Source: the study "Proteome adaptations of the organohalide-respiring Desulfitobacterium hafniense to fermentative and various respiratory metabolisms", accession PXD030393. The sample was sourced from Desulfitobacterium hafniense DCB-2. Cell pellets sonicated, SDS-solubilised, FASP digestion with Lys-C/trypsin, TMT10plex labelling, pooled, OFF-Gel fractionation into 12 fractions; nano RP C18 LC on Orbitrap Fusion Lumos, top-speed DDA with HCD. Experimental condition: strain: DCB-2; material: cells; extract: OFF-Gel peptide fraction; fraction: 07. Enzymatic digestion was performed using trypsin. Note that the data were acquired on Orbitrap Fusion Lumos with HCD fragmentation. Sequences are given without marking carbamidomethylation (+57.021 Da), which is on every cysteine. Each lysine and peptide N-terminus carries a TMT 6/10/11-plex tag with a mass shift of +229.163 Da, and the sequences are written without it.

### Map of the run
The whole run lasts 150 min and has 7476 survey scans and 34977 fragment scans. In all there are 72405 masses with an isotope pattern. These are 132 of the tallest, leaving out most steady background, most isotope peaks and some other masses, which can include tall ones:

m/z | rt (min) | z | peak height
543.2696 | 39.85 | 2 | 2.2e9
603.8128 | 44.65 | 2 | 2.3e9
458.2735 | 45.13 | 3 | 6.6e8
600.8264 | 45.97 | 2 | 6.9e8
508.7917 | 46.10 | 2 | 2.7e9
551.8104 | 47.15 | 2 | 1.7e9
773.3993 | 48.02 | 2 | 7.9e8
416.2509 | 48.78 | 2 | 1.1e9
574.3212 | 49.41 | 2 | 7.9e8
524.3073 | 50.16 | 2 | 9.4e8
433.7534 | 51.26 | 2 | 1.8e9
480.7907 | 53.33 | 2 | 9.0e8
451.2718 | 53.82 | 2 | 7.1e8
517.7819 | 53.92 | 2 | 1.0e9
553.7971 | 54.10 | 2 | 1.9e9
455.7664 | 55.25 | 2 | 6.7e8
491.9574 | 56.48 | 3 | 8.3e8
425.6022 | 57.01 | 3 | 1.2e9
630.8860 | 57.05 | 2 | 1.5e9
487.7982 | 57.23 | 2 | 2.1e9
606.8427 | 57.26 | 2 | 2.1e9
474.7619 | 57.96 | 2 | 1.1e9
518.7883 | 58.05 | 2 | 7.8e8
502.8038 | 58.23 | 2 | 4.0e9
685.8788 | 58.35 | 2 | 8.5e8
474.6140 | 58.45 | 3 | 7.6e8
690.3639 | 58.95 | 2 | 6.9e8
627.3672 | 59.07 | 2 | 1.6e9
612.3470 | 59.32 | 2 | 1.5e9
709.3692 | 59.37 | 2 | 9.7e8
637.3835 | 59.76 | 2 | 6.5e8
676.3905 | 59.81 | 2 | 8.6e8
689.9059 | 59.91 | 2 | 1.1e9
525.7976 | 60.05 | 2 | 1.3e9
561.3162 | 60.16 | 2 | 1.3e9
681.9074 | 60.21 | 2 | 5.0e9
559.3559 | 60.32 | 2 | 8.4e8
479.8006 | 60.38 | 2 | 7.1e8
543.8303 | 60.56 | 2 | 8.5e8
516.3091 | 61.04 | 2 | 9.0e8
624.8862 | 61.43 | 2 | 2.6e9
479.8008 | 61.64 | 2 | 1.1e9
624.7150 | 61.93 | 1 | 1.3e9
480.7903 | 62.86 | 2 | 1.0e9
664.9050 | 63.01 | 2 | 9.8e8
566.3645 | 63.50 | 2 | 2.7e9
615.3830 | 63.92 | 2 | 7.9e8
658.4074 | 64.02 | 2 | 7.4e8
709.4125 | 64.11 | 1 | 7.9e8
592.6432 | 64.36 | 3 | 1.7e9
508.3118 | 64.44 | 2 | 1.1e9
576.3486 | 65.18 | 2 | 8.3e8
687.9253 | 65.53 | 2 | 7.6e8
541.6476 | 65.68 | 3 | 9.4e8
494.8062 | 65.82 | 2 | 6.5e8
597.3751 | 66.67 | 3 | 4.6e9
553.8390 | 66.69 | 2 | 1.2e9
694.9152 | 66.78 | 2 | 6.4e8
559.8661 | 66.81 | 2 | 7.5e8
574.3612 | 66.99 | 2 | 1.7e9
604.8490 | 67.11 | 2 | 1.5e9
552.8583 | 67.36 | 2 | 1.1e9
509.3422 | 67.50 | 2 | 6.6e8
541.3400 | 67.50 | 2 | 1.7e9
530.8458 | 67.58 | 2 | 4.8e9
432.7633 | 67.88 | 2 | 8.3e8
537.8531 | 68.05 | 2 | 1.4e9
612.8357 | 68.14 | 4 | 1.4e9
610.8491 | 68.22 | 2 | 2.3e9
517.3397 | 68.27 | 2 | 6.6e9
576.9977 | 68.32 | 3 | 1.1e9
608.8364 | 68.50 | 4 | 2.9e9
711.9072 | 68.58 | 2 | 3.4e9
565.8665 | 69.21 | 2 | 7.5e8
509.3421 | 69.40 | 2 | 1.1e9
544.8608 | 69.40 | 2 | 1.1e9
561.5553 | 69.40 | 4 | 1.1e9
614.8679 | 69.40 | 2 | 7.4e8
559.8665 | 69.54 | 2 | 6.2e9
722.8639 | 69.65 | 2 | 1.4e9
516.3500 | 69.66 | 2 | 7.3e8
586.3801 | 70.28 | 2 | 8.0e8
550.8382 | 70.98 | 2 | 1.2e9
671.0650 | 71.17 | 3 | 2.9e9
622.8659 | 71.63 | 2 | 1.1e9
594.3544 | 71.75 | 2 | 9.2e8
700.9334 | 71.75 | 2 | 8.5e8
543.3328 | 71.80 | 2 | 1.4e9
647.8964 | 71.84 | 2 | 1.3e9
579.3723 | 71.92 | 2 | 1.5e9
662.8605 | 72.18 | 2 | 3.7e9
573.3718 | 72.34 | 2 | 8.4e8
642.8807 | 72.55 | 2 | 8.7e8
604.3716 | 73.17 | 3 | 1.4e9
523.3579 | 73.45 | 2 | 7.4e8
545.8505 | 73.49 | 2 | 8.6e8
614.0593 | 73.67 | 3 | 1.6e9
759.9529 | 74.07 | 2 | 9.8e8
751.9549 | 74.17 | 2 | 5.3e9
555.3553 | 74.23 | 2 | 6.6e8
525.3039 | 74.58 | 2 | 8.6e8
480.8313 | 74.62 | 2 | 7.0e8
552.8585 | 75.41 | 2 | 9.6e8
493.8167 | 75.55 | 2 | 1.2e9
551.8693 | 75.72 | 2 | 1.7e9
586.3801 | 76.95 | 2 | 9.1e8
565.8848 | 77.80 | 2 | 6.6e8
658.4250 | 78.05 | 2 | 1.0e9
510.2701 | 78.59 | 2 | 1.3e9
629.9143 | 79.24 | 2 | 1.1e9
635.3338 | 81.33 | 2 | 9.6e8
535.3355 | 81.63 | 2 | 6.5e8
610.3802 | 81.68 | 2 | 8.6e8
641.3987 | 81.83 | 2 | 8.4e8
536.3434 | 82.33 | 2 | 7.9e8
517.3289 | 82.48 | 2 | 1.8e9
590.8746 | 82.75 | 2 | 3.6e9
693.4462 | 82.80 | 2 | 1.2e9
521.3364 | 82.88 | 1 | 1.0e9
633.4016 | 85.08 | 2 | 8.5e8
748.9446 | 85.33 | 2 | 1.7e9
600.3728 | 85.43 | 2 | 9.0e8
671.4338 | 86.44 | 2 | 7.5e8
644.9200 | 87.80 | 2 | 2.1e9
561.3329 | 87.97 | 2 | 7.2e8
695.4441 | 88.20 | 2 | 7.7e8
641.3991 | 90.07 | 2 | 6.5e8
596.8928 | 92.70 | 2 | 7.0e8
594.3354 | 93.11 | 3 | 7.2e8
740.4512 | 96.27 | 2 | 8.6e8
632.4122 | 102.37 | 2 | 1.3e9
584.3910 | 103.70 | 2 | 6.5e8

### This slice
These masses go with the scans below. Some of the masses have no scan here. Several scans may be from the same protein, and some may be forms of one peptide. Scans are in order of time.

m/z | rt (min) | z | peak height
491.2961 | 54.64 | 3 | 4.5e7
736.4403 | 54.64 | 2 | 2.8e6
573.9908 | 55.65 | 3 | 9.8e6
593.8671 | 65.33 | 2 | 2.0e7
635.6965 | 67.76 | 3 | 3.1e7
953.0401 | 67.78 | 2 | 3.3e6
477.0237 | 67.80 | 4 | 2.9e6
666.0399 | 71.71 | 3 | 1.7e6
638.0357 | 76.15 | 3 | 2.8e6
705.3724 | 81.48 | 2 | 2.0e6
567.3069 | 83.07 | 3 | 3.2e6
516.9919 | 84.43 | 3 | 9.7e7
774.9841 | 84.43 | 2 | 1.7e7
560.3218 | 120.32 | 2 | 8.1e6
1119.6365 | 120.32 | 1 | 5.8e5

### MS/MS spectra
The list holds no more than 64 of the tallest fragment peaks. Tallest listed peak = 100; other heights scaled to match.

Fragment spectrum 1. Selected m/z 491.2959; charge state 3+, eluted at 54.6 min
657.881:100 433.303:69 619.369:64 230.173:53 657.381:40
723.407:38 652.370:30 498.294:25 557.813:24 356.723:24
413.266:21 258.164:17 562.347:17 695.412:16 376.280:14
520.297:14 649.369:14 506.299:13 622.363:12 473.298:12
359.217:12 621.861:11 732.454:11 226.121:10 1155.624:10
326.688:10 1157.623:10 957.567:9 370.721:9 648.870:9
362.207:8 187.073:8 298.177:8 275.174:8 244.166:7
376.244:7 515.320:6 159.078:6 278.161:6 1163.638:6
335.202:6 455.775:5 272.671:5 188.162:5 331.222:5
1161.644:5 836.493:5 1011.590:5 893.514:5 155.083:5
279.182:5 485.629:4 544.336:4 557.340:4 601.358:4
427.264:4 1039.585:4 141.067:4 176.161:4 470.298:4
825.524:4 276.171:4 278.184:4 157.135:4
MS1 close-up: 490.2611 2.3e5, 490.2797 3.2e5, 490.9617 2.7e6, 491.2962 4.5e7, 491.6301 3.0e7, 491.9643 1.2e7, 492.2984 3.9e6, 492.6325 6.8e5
ID: ERPGALGEGK
Conf.: high, 99%
Fragment assignments:
657.881:100[unassigned] 433.303:69[y2] 619.369:64[y4] 230.173:53[whole tag] 657.381:40[unassigned]
723.407:38[b5-NH3] 652.370:30[b4-NH3] 498.294:25[b2-NH3] 557.813:24[unassigned] 356.723:24[unassigned]
413.266:21[unassigned] 258.164:17[b2++] 562.347:17[y3] 695.412:16[unassigned] 376.280:14[y1]
520.297:14[b8++] 649.369:14[unassigned] 506.299:13[unassigned] 622.363:12[unassigned] 473.298:12[unassigned]
359.217:12[b1] 621.861:11[unassigned] 732.454:11[y5] 226.121:10[internal-PGA] 1155.624:10[unassigned]
326.688:10[b4-NH3++] 1157.623:10[unassigned] 957.567:9[y8] 370.721:9[b5++] 648.870:9[unassigned]
362.207:8[b5-NH3++] 187.073:8[internal-GE] 298.177:8[b3-NH3++] 275.174:8[unassigned] 244.166:7[unassigned]
376.244:7[unassigned] 515.320:6[b2] 159.078:6[internal-GE-CO] 278.161:6[unassigned] 1163.638:6[unassigned]
335.202:6[b4++] 455.775:5[b7++] 272.671:5[y3-H2O++] 188.162:5[unassigned] 331.222:5[a1]
1161.644:5[unassigned] 836.493:5[b6-NH3] 1011.590:5[a8] 893.514:5[b7-NH3] 155.083:5[internal-PG]
279.182:5[unassigned] 485.629:4[unassigned] 544.336:4[y3-H2O] 557.340:4[y9++] 601.358:4[y4-H2O]
427.264:4[b6++] 1039.585:4[b8] 141.067:4[unassigned] 176.161:4[unassigned] 470.298:4[unassigned]
825.524:4[unassigned] 276.171:4[unassigned] 278.184:4[unassigned] 157.135:4[unassigned]

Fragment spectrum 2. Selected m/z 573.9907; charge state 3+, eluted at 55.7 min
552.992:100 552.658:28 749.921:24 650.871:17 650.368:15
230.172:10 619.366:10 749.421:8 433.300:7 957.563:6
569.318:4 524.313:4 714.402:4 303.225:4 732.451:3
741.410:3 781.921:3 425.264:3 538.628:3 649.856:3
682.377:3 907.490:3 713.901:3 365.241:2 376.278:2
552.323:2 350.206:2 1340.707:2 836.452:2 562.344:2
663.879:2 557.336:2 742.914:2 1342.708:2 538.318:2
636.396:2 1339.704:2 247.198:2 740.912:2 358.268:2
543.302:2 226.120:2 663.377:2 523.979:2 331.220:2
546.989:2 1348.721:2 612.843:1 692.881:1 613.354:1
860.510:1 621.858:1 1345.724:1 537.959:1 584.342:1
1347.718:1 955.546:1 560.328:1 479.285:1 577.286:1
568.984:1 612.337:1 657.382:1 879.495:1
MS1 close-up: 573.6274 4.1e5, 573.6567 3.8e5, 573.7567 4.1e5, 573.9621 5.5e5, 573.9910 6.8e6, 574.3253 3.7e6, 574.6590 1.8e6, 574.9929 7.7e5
Compared with scan 1, this peptide measures about 248.08 Da heavier. Shared peaks include that scan's y1, y2, y3, y4, y5, y8 and y9++.
ID: TM[Oxidation]ERPGALGEGK
Conf.: fairly high, 90%
Fragment assignments:
552.992:100[unassigned] 552.658:28[precursor-CH4SO+++] 749.921:24[unassigned] 650.871:17[unassigned] 650.368:15[unassigned]
230.172:10[whole tag] 619.366:10[y4] 749.421:8[unassigned] 433.300:7[y2] 957.563:6[y8]
569.318:4[unassigned] 524.313:4[unassigned] 714.402:4[unassigned] 303.225:4[a1] 732.451:3[y5]
741.410:3[unassigned] 781.921:3[unassigned] 425.264:3[unassigned] 538.628:3[unassigned] 649.856:3[unassigned]
682.377:3[unassigned] 907.490:3[unassigned] 713.901:3[unassigned] 365.241:2[unassigned] 376.278:2[y1]
552.323:2[unassigned] 350.206:2[unassigned] 1340.707:2[unassigned] 836.452:2[unassigned] 562.344:2[y3]
663.879:2[unassigned] 557.336:2[y9++] 742.914:2[unassigned] 1342.708:2[unassigned] 538.318:2[unassigned]
636.396:2[unassigned] 1339.704:2[unassigned] 247.198:2[unassigned] 740.912:2[unassigned] 358.268:2[y1-H2O]
543.302:2[b3-CH4SO] 226.120:2[unassigned] 663.377:2[unassigned] 523.979:2[unassigned] 331.220:2[b1]
546.989:2[unassigned] 1348.721:2[unassigned] 612.843:1[unassigned] 692.881:1[unassigned] 613.354:1[unassigned]
860.510:1[y7] 621.858:1[y10++] 1345.724:1[unassigned] 537.959:1[unassigned] 584.342:1[unassigned]
1347.718:1[unassigned] 955.546:1[unassigned] 560.328:1[unassigned] 479.285:1[y8++] 577.286:1[unassigned]
568.984:1[unassigned] 612.337:1[unassigned] 657.382:1[unassigned] 879.495:1[unassigned]

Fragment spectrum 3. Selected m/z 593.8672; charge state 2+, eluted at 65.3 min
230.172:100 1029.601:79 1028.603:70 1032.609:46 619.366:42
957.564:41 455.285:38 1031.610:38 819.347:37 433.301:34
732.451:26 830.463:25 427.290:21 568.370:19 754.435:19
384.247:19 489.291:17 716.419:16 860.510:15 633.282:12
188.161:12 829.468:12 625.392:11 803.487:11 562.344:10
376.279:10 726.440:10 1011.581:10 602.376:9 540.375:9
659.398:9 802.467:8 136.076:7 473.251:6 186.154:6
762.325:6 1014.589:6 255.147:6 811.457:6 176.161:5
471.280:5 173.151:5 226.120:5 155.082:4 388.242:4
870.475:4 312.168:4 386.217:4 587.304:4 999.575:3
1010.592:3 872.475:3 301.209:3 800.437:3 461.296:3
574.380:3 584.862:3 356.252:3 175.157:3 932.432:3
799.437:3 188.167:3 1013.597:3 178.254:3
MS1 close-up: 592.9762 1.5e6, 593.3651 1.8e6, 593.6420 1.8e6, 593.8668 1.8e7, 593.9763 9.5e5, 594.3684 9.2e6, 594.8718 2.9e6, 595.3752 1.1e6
Against scan 1, this peptide measures about 285.15 Da lighter. The peaks in common include that scan's y1, y2, y3, y4 and y5. Moved by the same mass: that scan's b8 to 754.435 (b6 here).
ID: PGALGEGK
Conf.: high, 99%
Fragment assignments:
230.172:100[whole tag] 1029.601:79[unassigned] 1028.603:70[unassigned] 1032.609:46[unassigned] 619.366:42[y4]
957.564:41[unassigned] 455.285:38[b3] 1031.610:38[unassigned] 819.347:37[unassigned] 433.301:34[y2]
732.451:26[y5] 830.463:25[unassigned] 427.290:21[a3] 568.370:19[b4] 754.435:19[b6]
384.247:19[b2] 489.291:17[unassigned] 716.419:16[unassigned] 860.510:15[y7] 633.282:12[unassigned]
188.161:12[unassigned] 829.468:12[unassigned] 625.392:11[b5] 803.487:11[y6] 562.344:10[y3]
376.279:10[y1] 726.440:10[a6] 1011.581:10[unassigned] 602.376:9[unassigned] 540.375:9[a4]
659.398:9[unassigned] 802.467:8[unassigned] 136.076:7[unassigned] 473.251:6[unassigned] 186.154:6[unassigned]
762.325:6[unassigned] 1014.589:6[unassigned] 255.147:6[unassigned] 811.457:6[b7] 176.161:5[unassigned]
471.280:5[unassigned] 173.151:5[unassigned] 226.120:5[unassigned] 155.082:4[unassigned] 388.242:4[unassigned]
870.475:4[unassigned] 312.168:4[unassigned] 386.217:4[unassigned] 587.304:4[unassigned] 999.575:3[unassigned]
1010.592:3[unassigned] 872.475:3[unassigned] 301.209:3[unassigned] 800.437:3[unassigned] 461.296:3[unassigned]
574.380:3[unassigned] 584.862:3[precursor-H2O++] 356.252:3[a2] 175.157:3[unassigned] 932.432:3[unassigned]
799.437:3[unassigned] 188.167:3[unassigned] 1013.597:3[unassigned] 178.254:3[unassigned]

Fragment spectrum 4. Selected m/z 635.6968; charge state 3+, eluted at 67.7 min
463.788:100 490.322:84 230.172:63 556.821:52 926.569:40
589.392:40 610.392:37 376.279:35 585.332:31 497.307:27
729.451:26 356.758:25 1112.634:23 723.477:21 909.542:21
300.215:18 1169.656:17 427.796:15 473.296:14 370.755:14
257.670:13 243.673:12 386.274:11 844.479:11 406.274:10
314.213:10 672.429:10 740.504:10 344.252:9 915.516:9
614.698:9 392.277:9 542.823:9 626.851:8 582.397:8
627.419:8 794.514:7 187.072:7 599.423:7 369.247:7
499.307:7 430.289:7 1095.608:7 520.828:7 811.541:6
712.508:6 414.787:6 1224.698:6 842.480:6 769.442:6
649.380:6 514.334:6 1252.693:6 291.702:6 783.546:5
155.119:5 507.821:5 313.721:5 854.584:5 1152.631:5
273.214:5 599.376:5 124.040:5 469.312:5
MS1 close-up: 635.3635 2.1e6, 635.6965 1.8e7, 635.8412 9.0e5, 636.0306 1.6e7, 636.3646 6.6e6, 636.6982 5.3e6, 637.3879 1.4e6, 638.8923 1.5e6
ID: RQILADADGM[Oxidation]VNK
Conf.: high, 99%
Fragment assignments:
463.788:100[b6++] 490.322:84[y2] 230.172:63[whole tag] 556.821:52[b8++] 926.569:40[b6]
589.392:40[y3] 610.392:37[b3-NH3] 376.279:35[y1] 585.332:31[b9++] 497.307:27[b2-NH3]
729.451:26[y5-CH4SO] 356.758:25[unassigned] 1112.634:23[b8] 723.477:21[b4-NH3] 909.542:21[b6-NH3]
300.215:18[unassigned] 1169.656:17[b9] 427.796:15[unassigned] 473.296:14[y2-NH3] 370.755:14[b4++]
257.670:13[b2++] 243.673:12[unassigned] 386.274:11[b1] 844.479:11[y6-CH4SO] 406.274:10[b5++]
314.213:10[b3++] 672.429:10[y4-CH4SO] 740.504:10[b4] 344.252:9[unassigned] 915.516:9[y7-CH4SO]
614.698:9[unassigned] 392.277:9[unassigned] 542.823:9[unassigned] 626.851:8[unassigned] 582.397:8[unassigned]
627.419:8[b3] 794.514:7[b5-NH3] 187.072:7[internal-AD] 599.423:7[a3] 369.247:7[unassigned]
499.307:7[b7++] 430.289:7[unassigned] 1095.608:7[b8-NH3] 520.828:7[unassigned] 811.541:6[b5]
712.508:6[a4] 414.787:6[unassigned] 1224.698:6[unassigned] 842.480:6[unassigned] 769.442:6[unassigned]
649.380:6[unassigned] 514.334:6[b2] 1252.693:6[b10-CH4SO] 291.702:6[unassigned] 783.546:5[a5]
155.119:5[unassigned] 507.821:5[unassigned] 313.721:5[unassigned] 854.584:5[unassigned] 1152.631:5[b9-NH3]
273.214:5[unassigned] 599.376:5[unassigned] 124.040:5[unassigned] 469.312:5[unassigned]

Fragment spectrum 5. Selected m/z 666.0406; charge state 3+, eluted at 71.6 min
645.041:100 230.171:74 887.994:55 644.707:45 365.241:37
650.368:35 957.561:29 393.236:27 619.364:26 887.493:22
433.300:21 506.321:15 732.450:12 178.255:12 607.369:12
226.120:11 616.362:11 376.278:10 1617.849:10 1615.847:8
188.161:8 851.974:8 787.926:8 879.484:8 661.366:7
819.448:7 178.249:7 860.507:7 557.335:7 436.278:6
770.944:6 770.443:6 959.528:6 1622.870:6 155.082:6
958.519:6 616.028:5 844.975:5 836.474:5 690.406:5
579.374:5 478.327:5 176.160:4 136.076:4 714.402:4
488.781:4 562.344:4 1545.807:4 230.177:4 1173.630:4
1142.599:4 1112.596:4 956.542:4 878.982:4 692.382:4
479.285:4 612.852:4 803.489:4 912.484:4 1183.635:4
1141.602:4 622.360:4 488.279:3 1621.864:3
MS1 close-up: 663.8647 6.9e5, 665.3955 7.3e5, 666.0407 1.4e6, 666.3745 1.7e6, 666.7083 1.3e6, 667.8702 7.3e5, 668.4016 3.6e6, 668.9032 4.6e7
Relative to scan 2, this peptide measures about 276.15 Da heavier. The peaks in common include that scan's y2, y3, y4, y5, y7, y8, y8++ and y9++. Shifted by that mass: scan 2's b1 to 607.369 (b3 here).
ID: YLTM[Oxidation]ERPGALGEGK
Conf.: high, 99%
Fragment assignments:
645.041:100[precursor-CH4SO+++ isotope] 230.171:74[whole tag] 887.994:55[unassigned] 644.707:45[precursor-CH4SO+++] 365.241:37[a1]
650.368:35[unassigned] 957.561:29[y8] 393.236:27[b1] 619.364:26[y4] 887.493:22[unassigned]
433.300:21[y2] 506.321:15[b2] 732.450:12[y5] 178.255:12[unassigned] 607.369:12[b3]
226.120:11[internal-PGA] 616.362:11[unassigned] 376.278:10[y1] 1617.849:10[unassigned] 1615.847:8[unassigned]
188.161:8[unassigned] 851.974:8[unassigned] 787.926:8[unassigned] 879.484:8[unassigned] 661.366:7[unassigned]
819.448:7[b5-CH4SO] 178.249:7[unassigned] 860.507:7[y7] 557.335:7[y9++] 436.278:6[unassigned]
770.944:6[unassigned] 770.443:6[unassigned] 959.528:6[unassigned] 1622.870:6[unassigned] 155.082:6[unassigned]
958.519:6[unassigned] 616.028:5[unassigned] 844.975:5[unassigned] 836.474:5[unassigned] 690.406:5[b4-CH4SO]
579.374:5[a3] 478.327:5[a2] 176.160:4[unassigned] 136.076:4[immonium Y] 714.402:4[unassigned]
488.781:4[unassigned] 562.344:4[y3] 1545.807:4[b12-H2O] 230.177:4[unassigned] 1173.630:4[unassigned]
1142.599:4[unassigned] 1112.596:4[unassigned] 956.542:4[unassigned] 878.982:4[unassigned] 692.382:4[unassigned]
479.285:4[y8++] 612.852:4[y10-H2O++] 803.489:4[y6] 912.484:4[unassigned] 1183.635:4[unassigned]
1141.602:4[unassigned] 622.360:4[unassigned] 488.279:3[unassigned] 1621.864:3[unassigned]

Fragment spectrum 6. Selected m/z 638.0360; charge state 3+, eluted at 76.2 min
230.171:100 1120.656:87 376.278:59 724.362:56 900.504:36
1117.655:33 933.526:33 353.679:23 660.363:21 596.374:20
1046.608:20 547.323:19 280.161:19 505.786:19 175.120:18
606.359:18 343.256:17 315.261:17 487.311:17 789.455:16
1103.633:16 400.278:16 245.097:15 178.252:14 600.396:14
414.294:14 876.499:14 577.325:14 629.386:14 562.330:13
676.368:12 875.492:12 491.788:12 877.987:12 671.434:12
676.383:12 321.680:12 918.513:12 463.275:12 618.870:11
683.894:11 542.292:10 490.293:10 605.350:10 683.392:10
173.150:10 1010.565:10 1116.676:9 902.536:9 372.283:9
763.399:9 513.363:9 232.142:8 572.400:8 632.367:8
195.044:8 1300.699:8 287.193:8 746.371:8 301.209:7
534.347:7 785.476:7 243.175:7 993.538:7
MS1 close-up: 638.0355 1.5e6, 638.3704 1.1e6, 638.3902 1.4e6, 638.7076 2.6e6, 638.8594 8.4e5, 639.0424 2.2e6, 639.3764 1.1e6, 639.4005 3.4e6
ID: VRQPNGELLETTIGR
Conf.: high, 99%
Fragment assignments:
230.171:100[whole tag] 1120.656:87[unassigned] 376.278:59[unassigned] 724.362:56[unassigned] 900.504:36[unassigned]
1117.655:33[unassigned] 933.526:33[unassigned] 353.679:23[unassigned] 660.363:21[unassigned] 596.374:20[b3-NH3]
1046.608:20[unassigned] 547.323:19[y5] 280.161:19[unassigned] 505.786:19[b7++] 175.120:18[y1]
606.359:18[unassigned] 343.256:17[unassigned] 315.261:17[unassigned] 487.311:17[unassigned] 789.455:16[y7]
1103.633:16[unassigned] 400.278:16[unassigned] 245.097:15[unassigned] 178.252:14[unassigned] 600.396:14[unassigned]
414.294:14[unassigned] 876.499:14[unassigned] 577.325:14[unassigned] 629.386:14[unassigned] 562.330:13[b8++]
676.368:12[y6] 875.492:12[unassigned] 491.788:12[unassigned] 877.987:12[unassigned] 671.434:12[unassigned]
676.383:12[unassigned] 321.680:12[unassigned] 918.513:12[unassigned] 463.275:12[unassigned] 618.870:11[b9++]
683.894:11[b10++ isotope] 542.292:10[unassigned] 490.293:10[unassigned] 605.350:10[unassigned] 683.392:10[b10++]
173.150:10[unassigned] 1010.565:10[b7] 1116.676:9[unassigned] 902.536:9[y8] 372.283:9[unassigned]
763.399:9[unassigned] 513.363:9[unassigned] 232.142:8[y2] 572.400:8[unassigned] 632.367:8[unassigned]
195.044:8[unassigned] 1300.699:8[unassigned] 287.193:8[unassigned] 746.371:8[unassigned] 301.209:7[unassigned]
534.347:7[unassigned] 785.476:7[unassigned] 243.175:7[b2++] 993.538:7[b7-NH3]

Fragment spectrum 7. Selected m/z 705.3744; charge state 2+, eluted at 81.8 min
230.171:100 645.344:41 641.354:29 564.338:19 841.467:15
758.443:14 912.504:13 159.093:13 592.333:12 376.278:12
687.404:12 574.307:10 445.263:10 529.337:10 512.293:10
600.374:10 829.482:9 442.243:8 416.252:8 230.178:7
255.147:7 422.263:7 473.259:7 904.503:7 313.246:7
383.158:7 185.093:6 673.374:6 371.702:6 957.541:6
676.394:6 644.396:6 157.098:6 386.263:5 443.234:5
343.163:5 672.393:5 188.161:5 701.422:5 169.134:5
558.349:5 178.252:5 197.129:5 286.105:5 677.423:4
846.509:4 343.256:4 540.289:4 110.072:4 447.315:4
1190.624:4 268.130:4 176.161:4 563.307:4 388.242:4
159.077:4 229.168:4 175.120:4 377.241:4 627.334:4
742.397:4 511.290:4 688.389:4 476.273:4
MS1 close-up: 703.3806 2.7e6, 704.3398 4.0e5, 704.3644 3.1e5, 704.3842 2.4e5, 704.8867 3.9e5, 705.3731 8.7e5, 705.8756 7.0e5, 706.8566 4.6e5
ID: M[Dioxidation]GLLLDM[Oxidation]SPR
Conf.: low, 40%
Fragment assignments:
230.171:100[whole tag] 645.344:41[unassigned] 641.354:29[unassigned] 564.338:19[unassigned] 841.467:15[unassigned]
758.443:14[unassigned] 912.504:13[unassigned] 159.093:13[unassigned] 592.333:12[unassigned] 376.278:12[unassigned]
687.404:12[unassigned] 574.307:10[unassigned] 445.263:10[unassigned] 529.337:10[unassigned] 512.293:10[unassigned]
600.374:10[unassigned] 829.482:9[unassigned] 442.243:8[y4-CH4SO] 416.252:8[unassigned] 230.178:7[unassigned]
255.147:7[y2-NH3] 422.263:7[unassigned] 473.259:7[unassigned] 904.503:7[b6] 313.246:7[unassigned]
383.158:7[unassigned] 185.093:6[unassigned] 673.374:6[precursor-CH4SO++] 371.702:6[unassigned] 957.541:6[unassigned]
676.394:6[b4] 644.396:6[unassigned] 157.098:6[unassigned] 386.263:5[unassigned] 443.234:5[unassigned]
343.163:5[unassigned] 672.393:5[unassigned] 188.161:5[unassigned] 701.422:5[unassigned] 169.134:5[unassigned]
558.349:5[unassigned] 178.252:5[unassigned] 197.129:5[unassigned] 286.105:5[unassigned] 677.423:4[unassigned]
846.509:4[unassigned] 343.256:4[unassigned] 540.289:4[unassigned] 110.072:4[unassigned] 447.315:4[unassigned]
1190.624:4[unassigned] 268.130:4[unassigned] 176.161:4[unassigned] 563.307:4[b3] 388.242:4[unassigned]
159.077:4[unassigned] 229.168:4[unassigned] 175.120:4[y1] 377.241:4[unassigned] 627.334:4[unassigned]
742.397:4[unassigned] 511.290:4[unassigned] 688.389:4[unassigned] 476.273:4[unassigned]

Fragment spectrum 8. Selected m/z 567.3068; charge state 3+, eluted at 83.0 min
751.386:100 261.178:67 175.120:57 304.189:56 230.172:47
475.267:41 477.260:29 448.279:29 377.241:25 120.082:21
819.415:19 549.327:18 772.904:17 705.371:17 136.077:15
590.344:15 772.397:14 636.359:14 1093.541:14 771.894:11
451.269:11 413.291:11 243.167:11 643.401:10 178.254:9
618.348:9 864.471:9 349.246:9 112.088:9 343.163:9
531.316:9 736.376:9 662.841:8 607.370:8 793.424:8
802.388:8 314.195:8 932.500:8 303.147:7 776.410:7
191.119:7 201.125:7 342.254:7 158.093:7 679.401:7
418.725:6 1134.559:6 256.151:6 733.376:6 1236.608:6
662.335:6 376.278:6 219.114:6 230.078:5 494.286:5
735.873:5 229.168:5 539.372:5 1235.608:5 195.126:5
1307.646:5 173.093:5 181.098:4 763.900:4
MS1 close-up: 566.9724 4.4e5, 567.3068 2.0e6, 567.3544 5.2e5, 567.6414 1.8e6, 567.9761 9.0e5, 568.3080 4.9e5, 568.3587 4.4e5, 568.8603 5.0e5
ID: FATSDLNDLYRR
Conf.: high, 99%
Fragment assignments:
751.386:100[b5] 261.178:67[unassigned] 175.120:57[y1] 304.189:56[y4++] 230.172:47[whole tag]
475.267:41[y7++] 477.260:29[y3-NH3] 448.279:29[b2] 377.241:25[b1] 120.082:21[immonium F]
819.415:19[y6-NH3] 549.327:18[b3] 772.904:17[unassigned] 705.371:17[y5-NH3] 136.077:15[immonium Y]
590.344:15[y4-NH3] 772.397:14[unassigned] 636.359:14[b4] 1093.541:14[b8] 771.894:11[unassigned]
451.269:11[unassigned] 413.291:11[unassigned] 243.167:11[unassigned] 643.401:10[unassigned] 178.254:9[unassigned]
618.348:9[b4-H2O] 864.471:9[b6] 349.246:9[a1] 112.088:9[immonium R-NH3] 343.163:9[internal-DLN]
531.316:9[b3-H2O] 736.376:9[unassigned] 662.841:8[y11++ isotope] 607.370:8[y4] 793.424:8[unassigned]
802.388:8[unassigned] 314.195:8[y2-NH3] 932.500:8[y7-NH3] 303.147:7[unassigned] 776.410:7[unassigned]
191.119:7[unassigned] 201.125:7[unassigned] 342.254:7[unassigned] 158.093:7[y1-NH3] 679.401:7[unassigned]
418.725:6[y6++] 1134.559:6[y9-NH3] 256.151:6[unassigned] 733.376:6[b5-H2O] 1236.608:6[y10-NH3 isotope]
662.335:6[y11++] 376.278:6[unassigned] 219.114:6[unassigned] 230.078:5[internal-ND] 494.286:5[y3]
735.873:5[unassigned] 229.168:5[unassigned] 539.372:5[unassigned] 1235.608:5[y10-NH3] 195.126:5[unassigned]
1307.646:5[unassigned] 173.093:5[internal-AT] 181.098:4[unassigned] 763.900:4[unassigned]

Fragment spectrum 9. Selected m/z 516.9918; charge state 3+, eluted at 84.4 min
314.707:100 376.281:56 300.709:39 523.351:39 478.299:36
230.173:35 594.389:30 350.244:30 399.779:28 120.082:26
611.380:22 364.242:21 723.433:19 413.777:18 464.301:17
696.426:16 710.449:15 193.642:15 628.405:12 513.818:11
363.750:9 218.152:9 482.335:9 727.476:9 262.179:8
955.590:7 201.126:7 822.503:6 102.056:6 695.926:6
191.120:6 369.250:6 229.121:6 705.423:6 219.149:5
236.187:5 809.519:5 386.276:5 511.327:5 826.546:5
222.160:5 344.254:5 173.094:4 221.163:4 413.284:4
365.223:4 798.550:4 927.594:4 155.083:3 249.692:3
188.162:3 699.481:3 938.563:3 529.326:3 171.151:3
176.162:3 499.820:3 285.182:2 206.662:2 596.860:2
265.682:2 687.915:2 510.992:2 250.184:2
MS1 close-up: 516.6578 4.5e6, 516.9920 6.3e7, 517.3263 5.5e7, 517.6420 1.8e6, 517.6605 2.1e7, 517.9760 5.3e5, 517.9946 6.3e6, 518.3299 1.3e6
ID: RLEVVEAFK
Conf.: high, 99%
Fragment assignments:
314.707:100[b3++] 376.281:56[y1] 300.709:39[unassigned] 523.351:39[y2] 478.299:36[b6++]
230.173:35[whole tag] 594.389:30[y3] 350.244:30[unassigned] 399.779:28[unassigned] 120.082:26[immonium F]
611.380:22[b3-NH3] 364.242:21[b4++] 723.433:19[y4] 413.777:18[b5++] 464.301:17[unassigned]
696.426:16[unassigned] 710.449:15[b4-NH3] 193.642:15[b1++] 628.405:12[b3] 513.818:11[b7++]
363.750:9[unassigned] 218.152:9[unassigned] 482.335:9[b2-NH3] 727.476:9[b4] 262.179:8[y2++]
955.590:7[b6] 201.126:7[internal-EV-CO] 822.503:6[y5] 102.056:6[immonium E] 695.926:6[unassigned]
191.120:6[unassigned] 369.250:6[unassigned] 229.121:6[internal-EV] 705.423:6[y4-H2O] 219.149:5[unassigned]
236.187:5[unassigned] 809.519:5[b5-NH3] 386.276:5[b1] 511.327:5[unassigned] 826.546:5[b5]
222.160:5[unassigned] 344.254:5[unassigned] 173.094:4[unassigned] 221.163:4[unassigned] 413.284:4[unassigned]
365.223:4[unassigned] 798.550:4[a5] 927.594:4[a6] 155.083:3[unassigned] 249.692:3[unassigned]
188.162:3[unassigned] 699.481:3[a4] 938.563:3[b6-NH3] 529.326:3[unassigned] 171.151:3[unassigned]
176.162:3[unassigned] 499.820:3[unassigned] 285.182:2[unassigned] 206.662:2[unassigned] 596.860:2[unassigned]
265.682:2[unassigned] 687.915:2[unassigned] 510.992:2[precursor-H2O+++] 250.184:2[b2++]

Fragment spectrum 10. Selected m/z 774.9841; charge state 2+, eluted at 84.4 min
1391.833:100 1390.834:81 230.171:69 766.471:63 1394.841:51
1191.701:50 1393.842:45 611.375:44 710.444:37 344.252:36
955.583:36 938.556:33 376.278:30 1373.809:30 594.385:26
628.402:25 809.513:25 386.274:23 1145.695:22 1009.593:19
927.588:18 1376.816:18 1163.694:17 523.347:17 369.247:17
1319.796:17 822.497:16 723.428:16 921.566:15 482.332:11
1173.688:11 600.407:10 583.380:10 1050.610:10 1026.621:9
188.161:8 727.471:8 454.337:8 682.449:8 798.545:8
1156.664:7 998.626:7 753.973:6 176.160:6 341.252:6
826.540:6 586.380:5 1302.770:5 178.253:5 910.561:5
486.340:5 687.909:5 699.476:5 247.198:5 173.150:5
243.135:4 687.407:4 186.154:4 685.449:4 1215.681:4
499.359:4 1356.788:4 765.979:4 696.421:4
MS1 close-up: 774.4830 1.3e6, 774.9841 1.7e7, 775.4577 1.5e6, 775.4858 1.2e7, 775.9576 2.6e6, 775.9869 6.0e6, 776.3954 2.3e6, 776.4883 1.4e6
The same neutral mass as scan 9, at another charge and at about the same time. Recurring here: scan 9's b4, b5, b6, y1, y2, y3, y4 and y5.
ID: RLEVVEAFK
Conf.: high, 99%
Fragment assignments:
1391.833:100[unassigned] 1390.834:81[unassigned] 230.171:69[whole tag] 766.471:63[precursor-NH3++] 1394.841:51[unassigned]
1191.701:50[unassigned] 1393.842:45[unassigned] 611.375:44[b3-NH3] 710.444:37[b4-NH3] 344.252:36[unassigned]
955.583:36[b6] 938.556:33[b6-NH3] 376.278:30[y1] 1373.809:30[unassigned] 594.385:26[y3]
628.402:25[b3] 809.513:25[b5-NH3] 386.274:23[b1] 1145.695:22[y8-H2O] 1009.593:19[b7-NH3]
927.588:18[a6] 1376.816:18[unassigned] 1163.694:17[y8] 523.347:17[y2] 369.247:17[unassigned]
1319.796:17[unassigned] 822.497:16[y5] 723.428:16[y4] 921.566:15[y6] 482.332:11[b2-NH3]
1173.688:11[b8] 600.407:10[a3] 583.380:10[unassigned] 1050.610:10[y7] 1026.621:9[b7]
188.161:8[unassigned] 727.471:8[b4] 454.337:8[unassigned] 682.449:8[unassigned] 798.545:8[a5]
1156.664:7[b8-NH3] 998.626:7[a7] 753.973:6[unassigned] 176.160:6[unassigned] 341.252:6[unassigned]
826.540:6[b5] 586.380:5[unassigned] 1302.770:5[unassigned] 178.253:5[unassigned] 910.561:5[unassigned]
486.340:5[unassigned] 687.909:5[unassigned] 699.476:5[a4] 247.198:5[unassigned] 173.150:5[unassigned]
243.135:4[internal-LE] 687.407:4[unassigned] 186.154:4[unassigned] 685.449:4[unassigned] 1215.681:4[unassigned]
499.359:4[b2] 1356.788:4[unassigned] 765.979:4[precursor-H2O++] 696.421:4[unassigned]

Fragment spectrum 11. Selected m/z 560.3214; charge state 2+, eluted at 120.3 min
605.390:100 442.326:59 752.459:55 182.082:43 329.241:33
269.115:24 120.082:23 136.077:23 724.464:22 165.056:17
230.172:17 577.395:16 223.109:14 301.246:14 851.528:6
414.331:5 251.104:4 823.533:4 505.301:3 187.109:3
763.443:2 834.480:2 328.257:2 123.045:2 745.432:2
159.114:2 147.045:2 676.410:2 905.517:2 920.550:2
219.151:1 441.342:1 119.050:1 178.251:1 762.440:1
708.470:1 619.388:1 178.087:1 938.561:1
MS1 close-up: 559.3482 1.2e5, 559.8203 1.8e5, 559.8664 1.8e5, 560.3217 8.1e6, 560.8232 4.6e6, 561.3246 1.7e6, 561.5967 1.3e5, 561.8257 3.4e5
ID: VLYFVSY
Conf.: high, 99%
Fragment assignments:
605.390:100[b3] 442.326:59[b2] 752.459:55[b4] 182.082:43[y1] 329.241:33[b1]
269.115:24[y2] 120.082:23[immonium F] 136.077:23[immonium Y] 724.464:22[a4] 165.056:17[unassigned]
230.172:17[whole tag] 577.395:16[a3] 223.109:14[unassigned] 301.246:14[a1] 851.528:6[b5]
414.331:5[a2] 251.104:4[y2-H2O] 823.533:4[a5] 505.301:3[unassigned] 187.109:3[internal-VS]
763.443:2[unassigned] 834.480:2[unassigned] 328.257:2[unassigned] 123.045:2[unassigned] 745.432:2[unassigned]
159.114:2[internal-VS-CO] 147.045:2[unassigned] 676.410:2[unassigned] 905.517:2[unassigned] 920.550:2[b6-H2O]
219.151:1[unassigned] 441.342:1[unassigned] 119.050:1[unassigned] 178.251:1[unassigned] 762.440:1[unassigned]
708.470:1[unassigned] 619.388:1[unassigned] 178.087:1[unassigned] 938.561:1[b6]

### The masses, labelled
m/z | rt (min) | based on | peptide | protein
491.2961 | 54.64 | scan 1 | ERPGALGEGK | rpoC
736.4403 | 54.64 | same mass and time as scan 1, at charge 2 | ERPGALGEGK | rpoC
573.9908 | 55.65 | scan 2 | TM[Oxidation]ERPGALGEGK | rpoC
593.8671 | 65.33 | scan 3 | PGALGEGK | rpoC
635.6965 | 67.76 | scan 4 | RQILADADGM[Oxidation]VNK | rpoC
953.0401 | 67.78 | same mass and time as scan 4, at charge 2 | RQILADADGM[Oxidation]VNK | rpoC
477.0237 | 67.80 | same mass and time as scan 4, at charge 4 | RQILADADGM[Oxidation]VNK | rpoC
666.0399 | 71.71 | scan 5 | YLTM[Oxidation]ERPGALGEGK | rpoC
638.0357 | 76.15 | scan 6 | VRQPNGELLETTIGR | rpoC
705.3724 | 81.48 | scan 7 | M[Dioxidation]GLLLDM[Oxidation]SPR (only a guess) | rpoC, if the peptide is right
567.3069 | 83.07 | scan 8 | FATSDLNDLYRR | rpoC
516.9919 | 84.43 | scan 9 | RLEVVEAFK | rpoC
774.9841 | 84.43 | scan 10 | RLEVVEAFK | rpoC
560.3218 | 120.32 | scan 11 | VLYFVSY | rpoC
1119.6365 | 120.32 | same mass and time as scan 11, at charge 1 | VLYFVSY | rpoC

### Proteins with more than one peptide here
- Scans 1, 2, 3, 4, 5, 6, 8, 9, 10 and 11: 9 peptides of DNA-directed RNA polymerase subunit beta' (rpoC, Q250N9). These scans cover residues 134-140, 215-223, 255-266, 507-520, 545-559 and 632-644 of its 1161 residues. Scan 7 may belong here too.